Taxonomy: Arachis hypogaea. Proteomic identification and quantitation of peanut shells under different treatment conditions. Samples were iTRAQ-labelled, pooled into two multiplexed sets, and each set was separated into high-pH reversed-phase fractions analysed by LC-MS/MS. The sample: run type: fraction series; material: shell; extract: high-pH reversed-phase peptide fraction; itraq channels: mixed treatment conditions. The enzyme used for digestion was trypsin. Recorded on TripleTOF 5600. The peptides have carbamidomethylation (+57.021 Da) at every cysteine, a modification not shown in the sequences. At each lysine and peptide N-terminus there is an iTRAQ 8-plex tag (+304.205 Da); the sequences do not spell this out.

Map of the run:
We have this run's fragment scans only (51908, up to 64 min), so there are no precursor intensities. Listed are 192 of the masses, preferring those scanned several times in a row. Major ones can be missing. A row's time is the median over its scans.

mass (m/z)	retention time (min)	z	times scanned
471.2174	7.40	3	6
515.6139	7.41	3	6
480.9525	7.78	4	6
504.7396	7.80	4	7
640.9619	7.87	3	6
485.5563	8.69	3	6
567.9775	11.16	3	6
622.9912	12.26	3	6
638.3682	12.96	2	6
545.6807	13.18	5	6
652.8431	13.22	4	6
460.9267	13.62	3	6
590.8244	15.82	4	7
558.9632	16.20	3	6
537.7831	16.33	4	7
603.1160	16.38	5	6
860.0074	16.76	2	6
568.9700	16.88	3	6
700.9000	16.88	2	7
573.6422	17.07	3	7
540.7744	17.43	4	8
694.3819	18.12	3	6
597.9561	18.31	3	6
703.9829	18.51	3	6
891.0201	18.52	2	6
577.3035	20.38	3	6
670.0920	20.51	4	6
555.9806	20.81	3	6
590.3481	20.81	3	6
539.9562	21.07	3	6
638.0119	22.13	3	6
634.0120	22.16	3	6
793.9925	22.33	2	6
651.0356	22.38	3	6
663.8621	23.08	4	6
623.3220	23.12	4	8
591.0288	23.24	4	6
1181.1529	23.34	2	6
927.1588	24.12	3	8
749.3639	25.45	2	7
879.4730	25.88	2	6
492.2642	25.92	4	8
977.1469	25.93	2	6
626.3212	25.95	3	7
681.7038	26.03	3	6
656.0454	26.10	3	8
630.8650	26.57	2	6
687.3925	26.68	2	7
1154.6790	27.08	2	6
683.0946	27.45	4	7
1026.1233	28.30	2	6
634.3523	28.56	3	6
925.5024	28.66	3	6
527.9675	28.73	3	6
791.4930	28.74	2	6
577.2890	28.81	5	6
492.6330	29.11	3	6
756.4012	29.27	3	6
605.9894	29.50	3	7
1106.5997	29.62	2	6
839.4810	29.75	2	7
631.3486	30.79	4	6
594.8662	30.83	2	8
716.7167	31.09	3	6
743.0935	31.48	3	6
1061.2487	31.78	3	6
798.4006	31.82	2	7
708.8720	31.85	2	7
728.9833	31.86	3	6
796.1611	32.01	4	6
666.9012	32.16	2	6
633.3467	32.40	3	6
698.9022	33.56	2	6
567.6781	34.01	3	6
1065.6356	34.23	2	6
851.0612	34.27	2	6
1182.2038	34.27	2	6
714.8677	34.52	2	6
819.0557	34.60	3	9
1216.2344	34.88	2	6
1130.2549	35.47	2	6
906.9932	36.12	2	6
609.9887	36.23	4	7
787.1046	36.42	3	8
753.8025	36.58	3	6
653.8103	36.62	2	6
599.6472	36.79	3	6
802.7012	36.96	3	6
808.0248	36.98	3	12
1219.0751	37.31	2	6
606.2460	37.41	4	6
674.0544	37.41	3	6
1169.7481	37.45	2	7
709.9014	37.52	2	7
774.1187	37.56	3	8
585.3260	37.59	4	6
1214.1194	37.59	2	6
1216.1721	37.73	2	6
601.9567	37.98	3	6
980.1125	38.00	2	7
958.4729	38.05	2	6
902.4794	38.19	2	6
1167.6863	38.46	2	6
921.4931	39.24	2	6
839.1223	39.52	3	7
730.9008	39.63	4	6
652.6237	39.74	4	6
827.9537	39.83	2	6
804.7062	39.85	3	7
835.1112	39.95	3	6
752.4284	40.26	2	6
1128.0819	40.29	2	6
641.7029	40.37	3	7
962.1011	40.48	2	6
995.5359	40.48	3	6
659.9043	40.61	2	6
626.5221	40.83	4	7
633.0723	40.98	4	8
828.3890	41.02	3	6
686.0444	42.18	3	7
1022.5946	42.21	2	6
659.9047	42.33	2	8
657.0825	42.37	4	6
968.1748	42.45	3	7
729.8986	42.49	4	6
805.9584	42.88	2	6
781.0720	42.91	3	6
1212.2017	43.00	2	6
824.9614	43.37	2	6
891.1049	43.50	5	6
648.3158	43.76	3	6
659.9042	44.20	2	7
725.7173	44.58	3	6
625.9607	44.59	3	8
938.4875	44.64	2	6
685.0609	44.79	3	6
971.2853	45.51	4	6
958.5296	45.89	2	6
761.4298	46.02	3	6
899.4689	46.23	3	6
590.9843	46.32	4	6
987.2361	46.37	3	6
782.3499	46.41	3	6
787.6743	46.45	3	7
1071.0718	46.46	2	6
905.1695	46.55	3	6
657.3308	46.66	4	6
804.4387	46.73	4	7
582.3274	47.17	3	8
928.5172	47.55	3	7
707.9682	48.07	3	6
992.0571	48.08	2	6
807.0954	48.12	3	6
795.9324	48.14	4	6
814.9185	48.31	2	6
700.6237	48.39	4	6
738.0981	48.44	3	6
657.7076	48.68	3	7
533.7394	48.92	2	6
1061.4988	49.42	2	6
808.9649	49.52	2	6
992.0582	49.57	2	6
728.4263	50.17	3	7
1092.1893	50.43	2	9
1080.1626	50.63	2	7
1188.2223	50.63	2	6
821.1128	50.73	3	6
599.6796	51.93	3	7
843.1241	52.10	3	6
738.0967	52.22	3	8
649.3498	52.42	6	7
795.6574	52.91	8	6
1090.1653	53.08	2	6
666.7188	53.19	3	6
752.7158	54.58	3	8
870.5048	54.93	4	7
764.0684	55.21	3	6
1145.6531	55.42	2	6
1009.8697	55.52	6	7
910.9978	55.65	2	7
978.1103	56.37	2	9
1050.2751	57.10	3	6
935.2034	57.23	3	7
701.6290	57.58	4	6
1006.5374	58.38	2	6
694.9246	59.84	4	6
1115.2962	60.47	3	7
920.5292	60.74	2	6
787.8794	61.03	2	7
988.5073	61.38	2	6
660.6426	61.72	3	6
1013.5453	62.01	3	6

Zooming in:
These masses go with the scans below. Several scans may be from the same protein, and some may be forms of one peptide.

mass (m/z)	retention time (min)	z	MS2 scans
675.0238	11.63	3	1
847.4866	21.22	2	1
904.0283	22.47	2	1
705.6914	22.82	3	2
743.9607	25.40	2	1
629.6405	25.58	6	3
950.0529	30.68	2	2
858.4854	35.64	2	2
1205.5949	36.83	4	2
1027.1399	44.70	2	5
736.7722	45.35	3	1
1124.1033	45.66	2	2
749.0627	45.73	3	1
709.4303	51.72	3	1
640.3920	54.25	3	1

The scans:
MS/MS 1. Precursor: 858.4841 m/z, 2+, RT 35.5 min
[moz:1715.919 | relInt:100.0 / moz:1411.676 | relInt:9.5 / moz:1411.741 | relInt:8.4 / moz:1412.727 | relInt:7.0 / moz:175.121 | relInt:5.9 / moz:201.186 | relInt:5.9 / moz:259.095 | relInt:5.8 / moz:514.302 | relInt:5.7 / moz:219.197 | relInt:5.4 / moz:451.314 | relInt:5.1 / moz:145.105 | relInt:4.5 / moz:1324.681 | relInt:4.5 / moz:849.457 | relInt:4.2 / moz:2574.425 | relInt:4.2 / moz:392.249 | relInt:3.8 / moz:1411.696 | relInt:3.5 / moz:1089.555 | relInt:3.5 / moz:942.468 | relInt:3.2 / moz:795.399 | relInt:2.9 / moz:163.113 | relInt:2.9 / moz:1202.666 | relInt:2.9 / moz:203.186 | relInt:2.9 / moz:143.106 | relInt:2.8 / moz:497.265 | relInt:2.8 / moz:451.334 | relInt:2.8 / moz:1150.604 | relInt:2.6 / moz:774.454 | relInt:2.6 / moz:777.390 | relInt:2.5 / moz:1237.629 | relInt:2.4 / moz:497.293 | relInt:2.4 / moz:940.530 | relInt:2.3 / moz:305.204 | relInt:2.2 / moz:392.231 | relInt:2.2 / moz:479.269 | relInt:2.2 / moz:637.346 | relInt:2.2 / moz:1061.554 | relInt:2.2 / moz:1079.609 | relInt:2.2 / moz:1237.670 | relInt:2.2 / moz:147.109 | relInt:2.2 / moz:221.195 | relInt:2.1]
Sequences that fit:
* SSSASAFFLPLER, probability 0.99
Explained peaks: 175.121 -> y(1), 392.249 -> b(1), 479.269 -> b(2), 497.265 -> y(4)-17, 514.302 -> y(4), 637.346 -> b(4), 774.454 -> y(6), 777.390 -> b(6)-18, 849.457 -> precursor-18^2+, 942.468 -> b(7), 1061.554 -> a(8), 1079.609 -> y(9), 1089.555 -> b(8), 1150.604 -> y(10), 1237.670 -> y(11), 1324.681 -> y(12)

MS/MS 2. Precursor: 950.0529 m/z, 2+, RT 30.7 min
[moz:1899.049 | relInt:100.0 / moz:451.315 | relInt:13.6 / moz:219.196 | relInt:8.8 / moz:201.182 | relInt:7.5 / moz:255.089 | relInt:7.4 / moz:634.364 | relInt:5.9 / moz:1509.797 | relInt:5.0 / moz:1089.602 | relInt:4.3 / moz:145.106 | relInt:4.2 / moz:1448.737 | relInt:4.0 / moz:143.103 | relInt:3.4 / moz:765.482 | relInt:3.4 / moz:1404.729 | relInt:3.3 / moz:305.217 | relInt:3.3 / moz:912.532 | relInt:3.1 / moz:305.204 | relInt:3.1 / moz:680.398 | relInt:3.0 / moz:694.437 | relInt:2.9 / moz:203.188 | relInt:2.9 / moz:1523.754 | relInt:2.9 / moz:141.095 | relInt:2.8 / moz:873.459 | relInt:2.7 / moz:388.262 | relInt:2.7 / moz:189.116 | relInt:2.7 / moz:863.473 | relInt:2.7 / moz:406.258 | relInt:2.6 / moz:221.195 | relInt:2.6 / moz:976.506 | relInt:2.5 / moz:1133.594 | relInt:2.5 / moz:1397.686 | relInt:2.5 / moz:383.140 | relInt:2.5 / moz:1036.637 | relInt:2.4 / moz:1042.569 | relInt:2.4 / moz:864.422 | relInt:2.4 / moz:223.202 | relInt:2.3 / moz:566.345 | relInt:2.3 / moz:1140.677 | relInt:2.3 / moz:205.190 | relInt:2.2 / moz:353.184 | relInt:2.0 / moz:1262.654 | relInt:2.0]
Sequences that fit:
* TIDNDILLMDK, probability 0.99
Explained peaks: 406.258 -> b(1), 451.315 -> y(1), 566.345 -> y(2), 634.364 -> b(3), 976.506 -> b(6), 1036.637 -> y(6), 1089.602 -> b(7), 1448.737 -> b(10), 1899.049 -> precursor

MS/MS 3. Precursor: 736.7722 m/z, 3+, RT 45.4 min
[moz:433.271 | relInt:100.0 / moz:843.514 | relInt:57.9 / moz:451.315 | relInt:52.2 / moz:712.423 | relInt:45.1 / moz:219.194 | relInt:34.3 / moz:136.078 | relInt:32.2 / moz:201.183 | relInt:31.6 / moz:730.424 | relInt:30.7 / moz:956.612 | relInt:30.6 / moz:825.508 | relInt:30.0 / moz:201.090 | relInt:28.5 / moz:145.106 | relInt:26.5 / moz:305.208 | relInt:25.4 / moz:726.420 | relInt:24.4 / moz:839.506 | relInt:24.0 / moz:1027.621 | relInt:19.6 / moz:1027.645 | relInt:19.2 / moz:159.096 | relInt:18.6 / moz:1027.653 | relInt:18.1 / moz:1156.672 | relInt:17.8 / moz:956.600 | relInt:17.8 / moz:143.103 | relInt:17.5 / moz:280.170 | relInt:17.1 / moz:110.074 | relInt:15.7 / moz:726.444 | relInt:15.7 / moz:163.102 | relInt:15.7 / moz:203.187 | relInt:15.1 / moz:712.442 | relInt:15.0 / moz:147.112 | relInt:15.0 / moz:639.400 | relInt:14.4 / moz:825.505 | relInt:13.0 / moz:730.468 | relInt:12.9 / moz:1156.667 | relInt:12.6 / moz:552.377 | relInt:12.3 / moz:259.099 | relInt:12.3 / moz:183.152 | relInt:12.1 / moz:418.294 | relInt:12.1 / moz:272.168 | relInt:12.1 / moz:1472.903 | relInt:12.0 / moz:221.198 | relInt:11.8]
Sequences that fit:
* QPISLIAEAAAISSTK, probability 0.99
Explained peaks: 433.271 -> b(1), 451.315 -> y(1), 552.377 -> y(2), 639.400 -> y(3), 712.423 -> b(4)-18, 726.420 -> y(4), 825.508 -> b(5)-18, 839.506 -> y(5), 843.514 -> b(5), 956.612 -> b(6), 1027.645 -> b(7), 1156.672 -> b(8)

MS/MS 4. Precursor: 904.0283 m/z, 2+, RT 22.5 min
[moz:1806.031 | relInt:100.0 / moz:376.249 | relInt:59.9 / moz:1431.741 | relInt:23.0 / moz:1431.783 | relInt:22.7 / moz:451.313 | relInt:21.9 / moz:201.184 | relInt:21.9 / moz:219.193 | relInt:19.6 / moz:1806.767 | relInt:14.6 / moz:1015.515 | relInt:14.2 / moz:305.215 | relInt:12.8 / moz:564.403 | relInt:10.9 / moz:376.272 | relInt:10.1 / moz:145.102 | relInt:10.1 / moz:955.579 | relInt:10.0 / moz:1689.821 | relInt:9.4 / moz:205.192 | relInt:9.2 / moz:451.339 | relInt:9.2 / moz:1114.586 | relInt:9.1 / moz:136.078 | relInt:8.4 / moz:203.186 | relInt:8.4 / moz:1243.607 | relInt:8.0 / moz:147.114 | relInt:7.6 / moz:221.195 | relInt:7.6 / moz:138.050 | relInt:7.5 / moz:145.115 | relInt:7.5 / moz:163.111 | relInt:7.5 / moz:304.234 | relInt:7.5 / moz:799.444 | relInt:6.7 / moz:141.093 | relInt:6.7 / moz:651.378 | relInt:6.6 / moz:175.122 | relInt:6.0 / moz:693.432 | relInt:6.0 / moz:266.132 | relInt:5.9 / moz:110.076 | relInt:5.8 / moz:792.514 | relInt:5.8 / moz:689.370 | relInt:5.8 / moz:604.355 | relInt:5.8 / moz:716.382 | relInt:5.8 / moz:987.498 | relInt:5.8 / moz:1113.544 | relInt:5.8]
Sequences that fit:
* APESYYVELK, probability 0.99
Explained peaks: 136.078 -> immonium Y, 376.249 -> b(1), 451.313 -> y(1), 564.403 -> y(2), 689.370 -> b(4), 693.432 -> y(3), 716.382 -> y(9)^2+, 792.514 -> y(4), 955.579 -> y(5), 1015.515 -> b(6), 1114.586 -> b(7), 1243.607 -> b(8), 1431.783 -> y(9)

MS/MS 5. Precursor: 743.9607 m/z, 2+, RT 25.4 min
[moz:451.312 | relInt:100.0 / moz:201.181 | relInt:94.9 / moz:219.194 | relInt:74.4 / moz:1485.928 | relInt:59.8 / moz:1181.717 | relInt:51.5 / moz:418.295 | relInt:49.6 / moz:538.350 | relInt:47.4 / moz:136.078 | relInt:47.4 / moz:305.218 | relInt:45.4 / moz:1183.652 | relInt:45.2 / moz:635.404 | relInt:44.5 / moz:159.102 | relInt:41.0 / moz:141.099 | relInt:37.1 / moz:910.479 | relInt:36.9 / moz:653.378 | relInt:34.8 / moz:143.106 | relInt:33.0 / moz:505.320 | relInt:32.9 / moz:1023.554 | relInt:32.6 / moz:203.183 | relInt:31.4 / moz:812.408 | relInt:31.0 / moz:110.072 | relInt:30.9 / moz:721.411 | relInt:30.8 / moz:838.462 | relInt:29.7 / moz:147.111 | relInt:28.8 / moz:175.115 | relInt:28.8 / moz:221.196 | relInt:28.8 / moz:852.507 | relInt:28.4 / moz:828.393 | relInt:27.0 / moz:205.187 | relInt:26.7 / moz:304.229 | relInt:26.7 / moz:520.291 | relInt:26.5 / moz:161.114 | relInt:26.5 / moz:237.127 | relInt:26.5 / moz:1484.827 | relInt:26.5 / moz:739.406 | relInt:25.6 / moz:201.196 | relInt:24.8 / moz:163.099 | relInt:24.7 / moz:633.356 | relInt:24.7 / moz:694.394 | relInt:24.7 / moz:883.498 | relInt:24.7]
Sequences that fit:
* LSFSIPSK, probability 0.60
Explained peaks: 418.295 -> b(1), 451.312 -> y(1), 505.320 -> b(2), 538.350 -> y(2), 635.404 -> y(3), 721.411 -> b(4)-18, 852.507 -> b(5)

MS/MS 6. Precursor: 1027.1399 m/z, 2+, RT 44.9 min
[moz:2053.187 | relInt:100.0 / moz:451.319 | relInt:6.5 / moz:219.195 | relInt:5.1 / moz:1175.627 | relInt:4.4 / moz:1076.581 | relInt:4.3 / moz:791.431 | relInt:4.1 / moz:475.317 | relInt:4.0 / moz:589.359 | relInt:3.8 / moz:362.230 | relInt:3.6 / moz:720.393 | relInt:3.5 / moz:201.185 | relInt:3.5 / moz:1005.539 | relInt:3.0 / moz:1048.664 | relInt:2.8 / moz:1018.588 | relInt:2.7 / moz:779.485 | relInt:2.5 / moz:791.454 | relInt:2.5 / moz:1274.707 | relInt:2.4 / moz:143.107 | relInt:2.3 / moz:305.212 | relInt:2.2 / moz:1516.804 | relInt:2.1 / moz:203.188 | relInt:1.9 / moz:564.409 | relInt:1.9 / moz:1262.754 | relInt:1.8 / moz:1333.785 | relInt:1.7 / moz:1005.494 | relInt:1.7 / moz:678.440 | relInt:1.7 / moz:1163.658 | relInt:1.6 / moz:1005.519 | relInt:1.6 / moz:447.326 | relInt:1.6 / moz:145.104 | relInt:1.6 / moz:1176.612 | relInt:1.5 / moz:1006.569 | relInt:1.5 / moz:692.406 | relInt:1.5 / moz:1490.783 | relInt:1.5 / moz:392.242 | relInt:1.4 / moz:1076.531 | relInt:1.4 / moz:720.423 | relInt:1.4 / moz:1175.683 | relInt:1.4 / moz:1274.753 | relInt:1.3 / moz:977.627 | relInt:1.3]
Sequences that fit:
* GTVATGRVERGTIK, probability 0.80
Explained peaks: 305.212 -> intact tag, 362.230 -> b(1), 451.319 -> y(1), 564.409 -> y(2), 791.454 -> b(6), 1018.588 -> precursor-17^2+, 1175.683 -> b(9)

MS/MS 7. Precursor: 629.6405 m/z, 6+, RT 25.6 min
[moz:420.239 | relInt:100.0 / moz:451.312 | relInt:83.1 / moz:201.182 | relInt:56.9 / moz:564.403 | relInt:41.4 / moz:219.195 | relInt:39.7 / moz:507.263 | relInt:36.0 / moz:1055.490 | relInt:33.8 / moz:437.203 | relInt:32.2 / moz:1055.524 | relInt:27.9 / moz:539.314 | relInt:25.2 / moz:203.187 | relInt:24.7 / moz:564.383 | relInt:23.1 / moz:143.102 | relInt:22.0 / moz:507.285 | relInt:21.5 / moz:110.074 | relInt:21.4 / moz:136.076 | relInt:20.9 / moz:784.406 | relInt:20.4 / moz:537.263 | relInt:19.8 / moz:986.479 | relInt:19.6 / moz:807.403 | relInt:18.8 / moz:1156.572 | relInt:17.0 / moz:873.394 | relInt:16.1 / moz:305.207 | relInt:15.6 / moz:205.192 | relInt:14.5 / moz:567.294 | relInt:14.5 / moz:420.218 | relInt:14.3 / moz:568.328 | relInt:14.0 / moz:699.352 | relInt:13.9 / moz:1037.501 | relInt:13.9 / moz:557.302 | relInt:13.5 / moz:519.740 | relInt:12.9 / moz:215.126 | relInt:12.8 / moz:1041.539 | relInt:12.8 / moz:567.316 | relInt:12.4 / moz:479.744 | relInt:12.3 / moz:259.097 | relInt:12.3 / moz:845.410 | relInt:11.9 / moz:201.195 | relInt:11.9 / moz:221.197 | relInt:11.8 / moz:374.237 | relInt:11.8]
Sequences that fit:
* SDVSNVVNADEFEYKDPVDGSISSHQGIR, probability 0.60
Explained peaks: 110.074 -> immonium H, 136.076 -> immonium Y, 507.263 -> b(2), 784.406 -> y(7), 807.403 -> b(5), 1041.539 -> y(10), 1156.572 -> y(11)

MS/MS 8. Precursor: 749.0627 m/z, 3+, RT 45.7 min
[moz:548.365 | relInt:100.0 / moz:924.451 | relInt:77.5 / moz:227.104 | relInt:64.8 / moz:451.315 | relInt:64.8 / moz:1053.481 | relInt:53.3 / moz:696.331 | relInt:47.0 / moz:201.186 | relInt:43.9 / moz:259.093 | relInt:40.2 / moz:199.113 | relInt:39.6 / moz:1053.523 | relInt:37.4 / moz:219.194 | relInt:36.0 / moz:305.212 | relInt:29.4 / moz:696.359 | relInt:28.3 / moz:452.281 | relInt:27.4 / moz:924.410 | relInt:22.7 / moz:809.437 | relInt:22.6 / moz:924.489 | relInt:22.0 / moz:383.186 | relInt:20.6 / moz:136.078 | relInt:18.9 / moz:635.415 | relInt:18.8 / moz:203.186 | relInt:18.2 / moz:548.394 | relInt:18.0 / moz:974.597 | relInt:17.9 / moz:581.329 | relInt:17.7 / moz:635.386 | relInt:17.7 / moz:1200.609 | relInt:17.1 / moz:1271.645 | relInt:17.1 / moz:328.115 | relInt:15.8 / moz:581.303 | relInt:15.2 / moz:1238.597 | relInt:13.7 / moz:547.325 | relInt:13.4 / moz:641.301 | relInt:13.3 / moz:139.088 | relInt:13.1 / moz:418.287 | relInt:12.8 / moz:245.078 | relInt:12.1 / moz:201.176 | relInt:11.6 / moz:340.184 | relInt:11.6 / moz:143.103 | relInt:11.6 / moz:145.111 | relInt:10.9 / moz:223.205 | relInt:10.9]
Sequences that fit:
* FEDLDEFAPELSPK, probability 0.99
Explained peaks: 305.212 -> intact tag, 451.315 -> y(1), 452.281 -> b(1), 548.365 -> y(2), 581.329 -> b(2), 635.415 -> y(3), 696.359 -> b(3), 809.437 -> b(4), 924.451 -> b(5), 974.597 -> y(6), 1053.523 -> b(6)

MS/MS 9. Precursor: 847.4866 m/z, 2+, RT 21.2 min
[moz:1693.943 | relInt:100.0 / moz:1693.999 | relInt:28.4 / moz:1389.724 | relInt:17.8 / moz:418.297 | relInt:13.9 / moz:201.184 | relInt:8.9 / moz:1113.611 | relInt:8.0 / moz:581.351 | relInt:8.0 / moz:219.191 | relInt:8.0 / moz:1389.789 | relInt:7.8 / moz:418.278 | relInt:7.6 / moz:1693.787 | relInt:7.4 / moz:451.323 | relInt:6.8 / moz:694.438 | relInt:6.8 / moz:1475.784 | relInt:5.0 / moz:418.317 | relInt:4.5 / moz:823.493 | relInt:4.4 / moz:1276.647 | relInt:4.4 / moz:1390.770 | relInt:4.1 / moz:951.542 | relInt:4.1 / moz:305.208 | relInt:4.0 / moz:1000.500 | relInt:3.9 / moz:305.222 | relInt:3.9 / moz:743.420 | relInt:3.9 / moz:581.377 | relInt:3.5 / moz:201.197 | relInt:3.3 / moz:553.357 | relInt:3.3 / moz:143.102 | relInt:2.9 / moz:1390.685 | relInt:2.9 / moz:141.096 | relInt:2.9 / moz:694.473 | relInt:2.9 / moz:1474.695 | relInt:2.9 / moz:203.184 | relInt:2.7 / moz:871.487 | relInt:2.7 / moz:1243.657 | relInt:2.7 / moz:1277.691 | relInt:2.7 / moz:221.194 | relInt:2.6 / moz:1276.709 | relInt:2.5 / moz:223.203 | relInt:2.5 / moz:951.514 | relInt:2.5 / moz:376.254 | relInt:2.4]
Sequences that fit:
* LYIEQYEK, probability 0.99
Explained peaks: 418.297 -> b(1), 451.323 -> y(1), 553.357 -> a(2), 581.351 -> b(2), 694.438 -> b(3), 743.420 -> y(3), 823.493 -> b(4), 871.487 -> y(4), 951.542 -> b(5), 1113.611 -> y(6), 1243.657 -> b(7)

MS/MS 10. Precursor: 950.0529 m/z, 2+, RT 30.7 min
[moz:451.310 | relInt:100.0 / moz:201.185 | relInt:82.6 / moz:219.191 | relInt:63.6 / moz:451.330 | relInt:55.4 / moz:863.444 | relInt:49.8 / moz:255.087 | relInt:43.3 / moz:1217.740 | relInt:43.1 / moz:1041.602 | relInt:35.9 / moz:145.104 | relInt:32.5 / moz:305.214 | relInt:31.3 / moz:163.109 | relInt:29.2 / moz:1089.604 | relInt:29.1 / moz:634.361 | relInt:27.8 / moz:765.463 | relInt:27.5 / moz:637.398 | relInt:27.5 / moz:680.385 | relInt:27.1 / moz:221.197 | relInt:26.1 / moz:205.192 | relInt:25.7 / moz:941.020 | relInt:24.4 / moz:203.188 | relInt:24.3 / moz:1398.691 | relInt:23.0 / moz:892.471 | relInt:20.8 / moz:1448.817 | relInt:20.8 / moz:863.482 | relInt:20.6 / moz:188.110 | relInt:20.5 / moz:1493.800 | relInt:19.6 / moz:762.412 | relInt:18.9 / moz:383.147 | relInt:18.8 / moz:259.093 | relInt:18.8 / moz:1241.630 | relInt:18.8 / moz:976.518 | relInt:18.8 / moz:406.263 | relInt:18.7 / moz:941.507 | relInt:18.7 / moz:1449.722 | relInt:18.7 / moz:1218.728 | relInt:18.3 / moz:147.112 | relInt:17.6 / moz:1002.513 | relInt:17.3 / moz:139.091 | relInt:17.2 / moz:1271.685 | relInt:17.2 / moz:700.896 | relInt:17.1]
Same precursor as scan 2 and at about the same time. Recurring here: that scan's b(1), b(3), b(6), b(7) and y(1).
Sequences that fit:
* TIDNDILLMDK, probability 0.99
Explained peaks: 406.263 -> b(1), 451.310 -> y(1), 634.361 -> b(3), 863.444 -> b(5), 941.020 -> precursor-18^2+, 941.507 -> precursor-17^2+, 976.518 -> b(6), 1089.604 -> b(7), 1493.800 -> y(10)

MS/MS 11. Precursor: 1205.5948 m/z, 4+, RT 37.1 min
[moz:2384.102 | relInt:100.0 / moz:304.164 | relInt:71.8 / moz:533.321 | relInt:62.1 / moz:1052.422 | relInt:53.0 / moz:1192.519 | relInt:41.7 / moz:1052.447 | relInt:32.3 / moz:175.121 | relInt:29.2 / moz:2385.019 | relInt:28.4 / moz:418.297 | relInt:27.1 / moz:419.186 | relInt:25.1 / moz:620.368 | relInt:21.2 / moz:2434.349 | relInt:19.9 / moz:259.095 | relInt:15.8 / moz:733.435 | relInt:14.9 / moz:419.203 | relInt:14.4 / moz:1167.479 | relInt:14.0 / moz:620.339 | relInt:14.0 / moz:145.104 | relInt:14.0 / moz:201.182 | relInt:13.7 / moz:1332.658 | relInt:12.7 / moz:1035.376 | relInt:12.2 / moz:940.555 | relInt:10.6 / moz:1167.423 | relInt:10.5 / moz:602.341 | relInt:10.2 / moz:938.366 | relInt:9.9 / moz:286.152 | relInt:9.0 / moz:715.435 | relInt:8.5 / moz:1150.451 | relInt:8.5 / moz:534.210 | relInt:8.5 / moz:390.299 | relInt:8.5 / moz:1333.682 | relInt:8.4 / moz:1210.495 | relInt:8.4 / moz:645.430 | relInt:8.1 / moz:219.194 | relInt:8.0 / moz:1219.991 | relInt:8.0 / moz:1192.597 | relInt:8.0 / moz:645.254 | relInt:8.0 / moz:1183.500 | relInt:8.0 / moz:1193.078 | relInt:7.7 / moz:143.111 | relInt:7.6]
Sequences that fit: no peptide assigned

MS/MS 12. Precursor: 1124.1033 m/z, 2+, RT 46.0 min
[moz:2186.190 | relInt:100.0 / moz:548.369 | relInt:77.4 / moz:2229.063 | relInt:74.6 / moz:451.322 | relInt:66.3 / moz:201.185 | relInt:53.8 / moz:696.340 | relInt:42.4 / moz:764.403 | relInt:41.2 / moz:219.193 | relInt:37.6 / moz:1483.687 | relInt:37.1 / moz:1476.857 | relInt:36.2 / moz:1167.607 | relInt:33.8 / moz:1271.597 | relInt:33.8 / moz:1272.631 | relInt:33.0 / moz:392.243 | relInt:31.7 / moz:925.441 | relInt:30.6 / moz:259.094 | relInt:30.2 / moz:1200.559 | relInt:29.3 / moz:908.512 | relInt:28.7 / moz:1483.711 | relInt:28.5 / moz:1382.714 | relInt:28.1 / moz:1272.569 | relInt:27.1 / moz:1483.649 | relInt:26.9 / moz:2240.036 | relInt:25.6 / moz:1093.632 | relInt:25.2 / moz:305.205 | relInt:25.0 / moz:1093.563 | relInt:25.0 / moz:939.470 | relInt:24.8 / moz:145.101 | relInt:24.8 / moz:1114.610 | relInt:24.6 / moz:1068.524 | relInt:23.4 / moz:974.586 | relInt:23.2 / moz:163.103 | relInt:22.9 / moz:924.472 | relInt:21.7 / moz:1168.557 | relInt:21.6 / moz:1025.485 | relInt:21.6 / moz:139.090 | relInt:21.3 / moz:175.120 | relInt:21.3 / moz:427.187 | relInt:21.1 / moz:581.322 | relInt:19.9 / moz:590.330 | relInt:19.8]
Sequences that fit:
* FEDLDEFAPELSPK picked at isotope +2, probability 0.99
Explained peaks: 451.322 -> y(1), 548.369 -> y(2), 581.322 -> b(2), 696.340 -> b(3), 924.472 -> b(5), 974.586 -> y(6), 1200.559 -> b(7), 1271.597 -> b(8)

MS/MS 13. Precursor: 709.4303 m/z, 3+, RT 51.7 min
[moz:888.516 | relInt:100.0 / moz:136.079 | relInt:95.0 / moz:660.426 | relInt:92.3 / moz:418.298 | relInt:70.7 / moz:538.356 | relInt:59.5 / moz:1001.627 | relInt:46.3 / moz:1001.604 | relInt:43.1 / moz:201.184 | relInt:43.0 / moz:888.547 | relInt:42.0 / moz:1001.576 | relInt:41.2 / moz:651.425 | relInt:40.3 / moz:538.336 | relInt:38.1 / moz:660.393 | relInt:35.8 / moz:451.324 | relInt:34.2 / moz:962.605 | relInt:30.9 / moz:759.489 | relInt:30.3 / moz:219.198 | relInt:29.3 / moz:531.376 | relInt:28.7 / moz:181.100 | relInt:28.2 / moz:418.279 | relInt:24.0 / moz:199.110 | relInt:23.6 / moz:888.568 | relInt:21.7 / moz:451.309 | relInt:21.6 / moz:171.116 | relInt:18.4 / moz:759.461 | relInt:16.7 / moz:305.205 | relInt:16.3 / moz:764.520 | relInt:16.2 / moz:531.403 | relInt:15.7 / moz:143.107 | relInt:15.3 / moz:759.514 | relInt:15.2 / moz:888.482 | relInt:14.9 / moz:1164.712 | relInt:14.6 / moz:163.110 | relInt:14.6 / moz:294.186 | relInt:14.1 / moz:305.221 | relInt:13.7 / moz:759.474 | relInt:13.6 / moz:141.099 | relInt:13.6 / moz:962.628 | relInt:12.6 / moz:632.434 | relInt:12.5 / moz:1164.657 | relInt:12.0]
Sequences that fit:
* ILEVELYPTLLSK, probability 0.99
Explained peaks: 136.079 -> immonium Y, 171.116 -> internal PT-28, 181.100 -> internal PT-18, 199.110 -> internal PT, 418.298 -> b(1), 451.324 -> y(1), 531.376 -> b(2), 538.356 -> y(2), 632.434 -> a(3), 651.425 -> y(3), 660.426 -> b(3), 759.489 -> b(4), 764.520 -> y(4), 888.547 -> b(5), 962.628 -> y(6), 1001.627 -> b(6)

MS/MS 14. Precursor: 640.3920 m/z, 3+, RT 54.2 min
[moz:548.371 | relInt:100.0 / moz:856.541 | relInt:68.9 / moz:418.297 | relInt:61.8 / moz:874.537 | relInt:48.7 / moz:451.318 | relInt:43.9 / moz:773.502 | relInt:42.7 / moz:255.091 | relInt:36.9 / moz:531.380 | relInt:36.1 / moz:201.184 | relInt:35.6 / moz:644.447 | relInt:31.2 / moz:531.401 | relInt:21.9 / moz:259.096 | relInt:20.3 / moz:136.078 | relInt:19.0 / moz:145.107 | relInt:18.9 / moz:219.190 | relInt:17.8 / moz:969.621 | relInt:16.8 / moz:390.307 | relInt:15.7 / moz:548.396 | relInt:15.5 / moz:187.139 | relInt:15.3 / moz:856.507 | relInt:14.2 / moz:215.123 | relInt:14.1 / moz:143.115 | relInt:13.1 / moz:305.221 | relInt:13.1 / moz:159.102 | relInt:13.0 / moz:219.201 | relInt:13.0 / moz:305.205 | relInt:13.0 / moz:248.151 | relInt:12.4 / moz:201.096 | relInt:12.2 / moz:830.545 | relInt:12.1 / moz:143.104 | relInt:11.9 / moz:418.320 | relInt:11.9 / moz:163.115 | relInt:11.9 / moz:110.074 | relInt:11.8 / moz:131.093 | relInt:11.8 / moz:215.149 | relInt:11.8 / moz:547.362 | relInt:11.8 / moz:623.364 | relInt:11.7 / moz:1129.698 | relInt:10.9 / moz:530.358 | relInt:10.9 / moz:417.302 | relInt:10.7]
Sequences that fit:
* ILLETLAAELPK, probability 0.99
Explained peaks: 418.297 -> b(1), 451.318 -> y(1), 530.358 -> y(2)-18, 531.380 -> b(2), 548.371 -> y(2), 773.502 -> b(4), 856.541 -> b(5)-18, 969.621 -> b(6)-18

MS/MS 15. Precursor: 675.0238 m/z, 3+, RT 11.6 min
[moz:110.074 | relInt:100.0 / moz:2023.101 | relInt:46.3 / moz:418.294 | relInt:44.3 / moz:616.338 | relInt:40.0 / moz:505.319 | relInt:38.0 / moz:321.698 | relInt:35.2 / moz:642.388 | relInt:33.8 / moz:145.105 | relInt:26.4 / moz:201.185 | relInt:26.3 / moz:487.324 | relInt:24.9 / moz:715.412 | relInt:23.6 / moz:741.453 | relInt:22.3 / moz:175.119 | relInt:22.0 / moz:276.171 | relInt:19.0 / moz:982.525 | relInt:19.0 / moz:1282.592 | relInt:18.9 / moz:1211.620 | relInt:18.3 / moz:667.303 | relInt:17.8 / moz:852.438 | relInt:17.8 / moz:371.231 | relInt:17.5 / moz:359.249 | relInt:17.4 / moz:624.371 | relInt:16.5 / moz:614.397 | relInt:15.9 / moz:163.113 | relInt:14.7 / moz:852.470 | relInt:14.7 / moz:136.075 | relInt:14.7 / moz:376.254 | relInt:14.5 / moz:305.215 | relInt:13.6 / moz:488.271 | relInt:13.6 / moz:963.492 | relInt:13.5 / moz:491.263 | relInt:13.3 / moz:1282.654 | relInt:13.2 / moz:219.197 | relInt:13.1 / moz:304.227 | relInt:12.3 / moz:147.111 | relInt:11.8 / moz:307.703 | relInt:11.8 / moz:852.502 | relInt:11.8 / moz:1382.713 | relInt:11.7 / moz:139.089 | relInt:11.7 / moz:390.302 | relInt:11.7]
Sequences that fit:
* LSHVATEEHVQEAIR, probability 0.99
Explained peaks: 175.119 -> y(1), 305.215 -> intact tag, 321.698 -> b(3)^2+, 371.231 -> b(4)^2+, 390.302 -> a(1), 418.294 -> b(1), 487.324 -> b(2)-18, 491.263 -> y(8)^2+, 614.397 -> a(3), 616.338 -> y(5), 624.371 -> b(3)-18, 642.388 -> b(3), 715.412 -> y(6), 741.453 -> b(4), 852.470 -> y(7), 963.492 -> y(8)-18, 1211.620 -> y(10), 1282.654 -> y(11), 2023.101 -> precursor

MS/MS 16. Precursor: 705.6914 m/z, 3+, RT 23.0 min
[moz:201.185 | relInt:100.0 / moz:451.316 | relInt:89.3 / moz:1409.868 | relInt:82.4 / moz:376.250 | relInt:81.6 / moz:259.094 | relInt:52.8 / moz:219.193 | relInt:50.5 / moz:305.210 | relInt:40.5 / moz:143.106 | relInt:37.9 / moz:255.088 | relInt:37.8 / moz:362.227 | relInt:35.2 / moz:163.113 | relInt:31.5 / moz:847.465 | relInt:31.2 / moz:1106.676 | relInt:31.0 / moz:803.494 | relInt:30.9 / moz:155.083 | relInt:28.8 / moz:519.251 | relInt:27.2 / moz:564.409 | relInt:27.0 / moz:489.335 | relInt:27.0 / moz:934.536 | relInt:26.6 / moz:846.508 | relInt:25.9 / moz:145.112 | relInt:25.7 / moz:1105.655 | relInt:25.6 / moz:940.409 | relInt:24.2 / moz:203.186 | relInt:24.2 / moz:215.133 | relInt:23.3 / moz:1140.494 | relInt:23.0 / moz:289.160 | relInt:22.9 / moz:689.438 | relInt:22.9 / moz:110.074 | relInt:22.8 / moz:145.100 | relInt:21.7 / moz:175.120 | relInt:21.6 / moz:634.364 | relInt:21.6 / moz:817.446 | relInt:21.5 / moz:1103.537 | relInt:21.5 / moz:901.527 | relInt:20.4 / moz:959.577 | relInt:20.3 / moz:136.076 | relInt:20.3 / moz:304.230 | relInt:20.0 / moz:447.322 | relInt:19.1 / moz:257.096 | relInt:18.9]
Sequences that fit:
* GITINTATVEYETENR, probability 0.90
Explained peaks: 136.076 -> immonium Y, 175.120 -> y(1), 289.160 -> y(2), 305.210 -> intact tag, 447.322 -> a(2), 519.251 -> y(4), 689.438 -> b(4), 803.494 -> b(5), 940.409 -> y(7), 1140.494 -> y(9)

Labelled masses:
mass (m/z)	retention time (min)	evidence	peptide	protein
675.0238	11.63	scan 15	LSHVATEEHVQEAIR	DNA replication licensing factor MCM5 (A0A445EN43)
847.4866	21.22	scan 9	LYIEQYEK	phosphoglucomutase (alpha-D-glucose-1,6-bisphosphate-dependent) (A0A444Z2W0)
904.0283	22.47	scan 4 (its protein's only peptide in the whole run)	APESYYVELK	Aminotransferase class I/classII large domain-containing protein (A0A445BT26) (rests on one peptide)
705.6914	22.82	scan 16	GITINTATVEYETENR	Elongation factor Tu (A0A445AB33)
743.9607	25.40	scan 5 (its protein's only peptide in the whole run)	LSFSIPSK (uncertain)	G-patch domain-containing protein (A0A6B9V783), if the peptide is right (rests on one peptide)
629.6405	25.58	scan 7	SDVSNVVNADEFEYKDPVDGSISSHQGIR (uncertain)	phosphoglucomutase (alpha-D-glucose-1,6-bisphosphate-dependent) (A0A444Z2W0), if the peptide is right
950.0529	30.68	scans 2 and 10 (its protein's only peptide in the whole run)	TIDNDILLMDK	PFK (rests on one peptide)
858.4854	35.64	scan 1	SSSASAFFLPLER	Pro-apoptotic serine protease NMA111 (A0A445DQH7)
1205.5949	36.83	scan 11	not assigned	-
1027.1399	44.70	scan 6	GTVATGRVERGTIK (uncertain)	Elongation factor Tu (A0A445AB33), if the peptide is right
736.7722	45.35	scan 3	QPISLIAEAAAISSTK	Protein FAM91A1 (A0A445DKT4)
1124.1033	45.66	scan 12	FEDLDEFAPELSPK picked at isotope +2	DNA replication licensing factor MCM5 (A0A445EN43)
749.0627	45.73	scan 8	FEDLDEFAPELSPK	DNA replication licensing factor MCM5 (A0A445EN43)
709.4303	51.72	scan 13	ILEVELYPTLLSK	Pro-apoptotic serine protease NMA111 (A0A445DQH7)
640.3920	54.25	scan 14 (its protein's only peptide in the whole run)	ILLETLAAELPK	FAD-binding domain-containing protein (A0A445E4A6) (rests on one peptide)

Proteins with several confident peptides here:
- Scans 1 and 13: 2 peptides of Pro-apoptotic serine protease NMA111 (Ahy_A03g011350, A0A445DQH7). These scans cover residues 232-244 and 869-881 of its 1113 residues.
- Scans 8, 12 and 15: 2 peptides of DNA replication licensing factor MCM5 (Ahy_A01g001332, A0A445EN43). These scans cover residues 1724-1737 and 2280-2294 of its 2424 residues.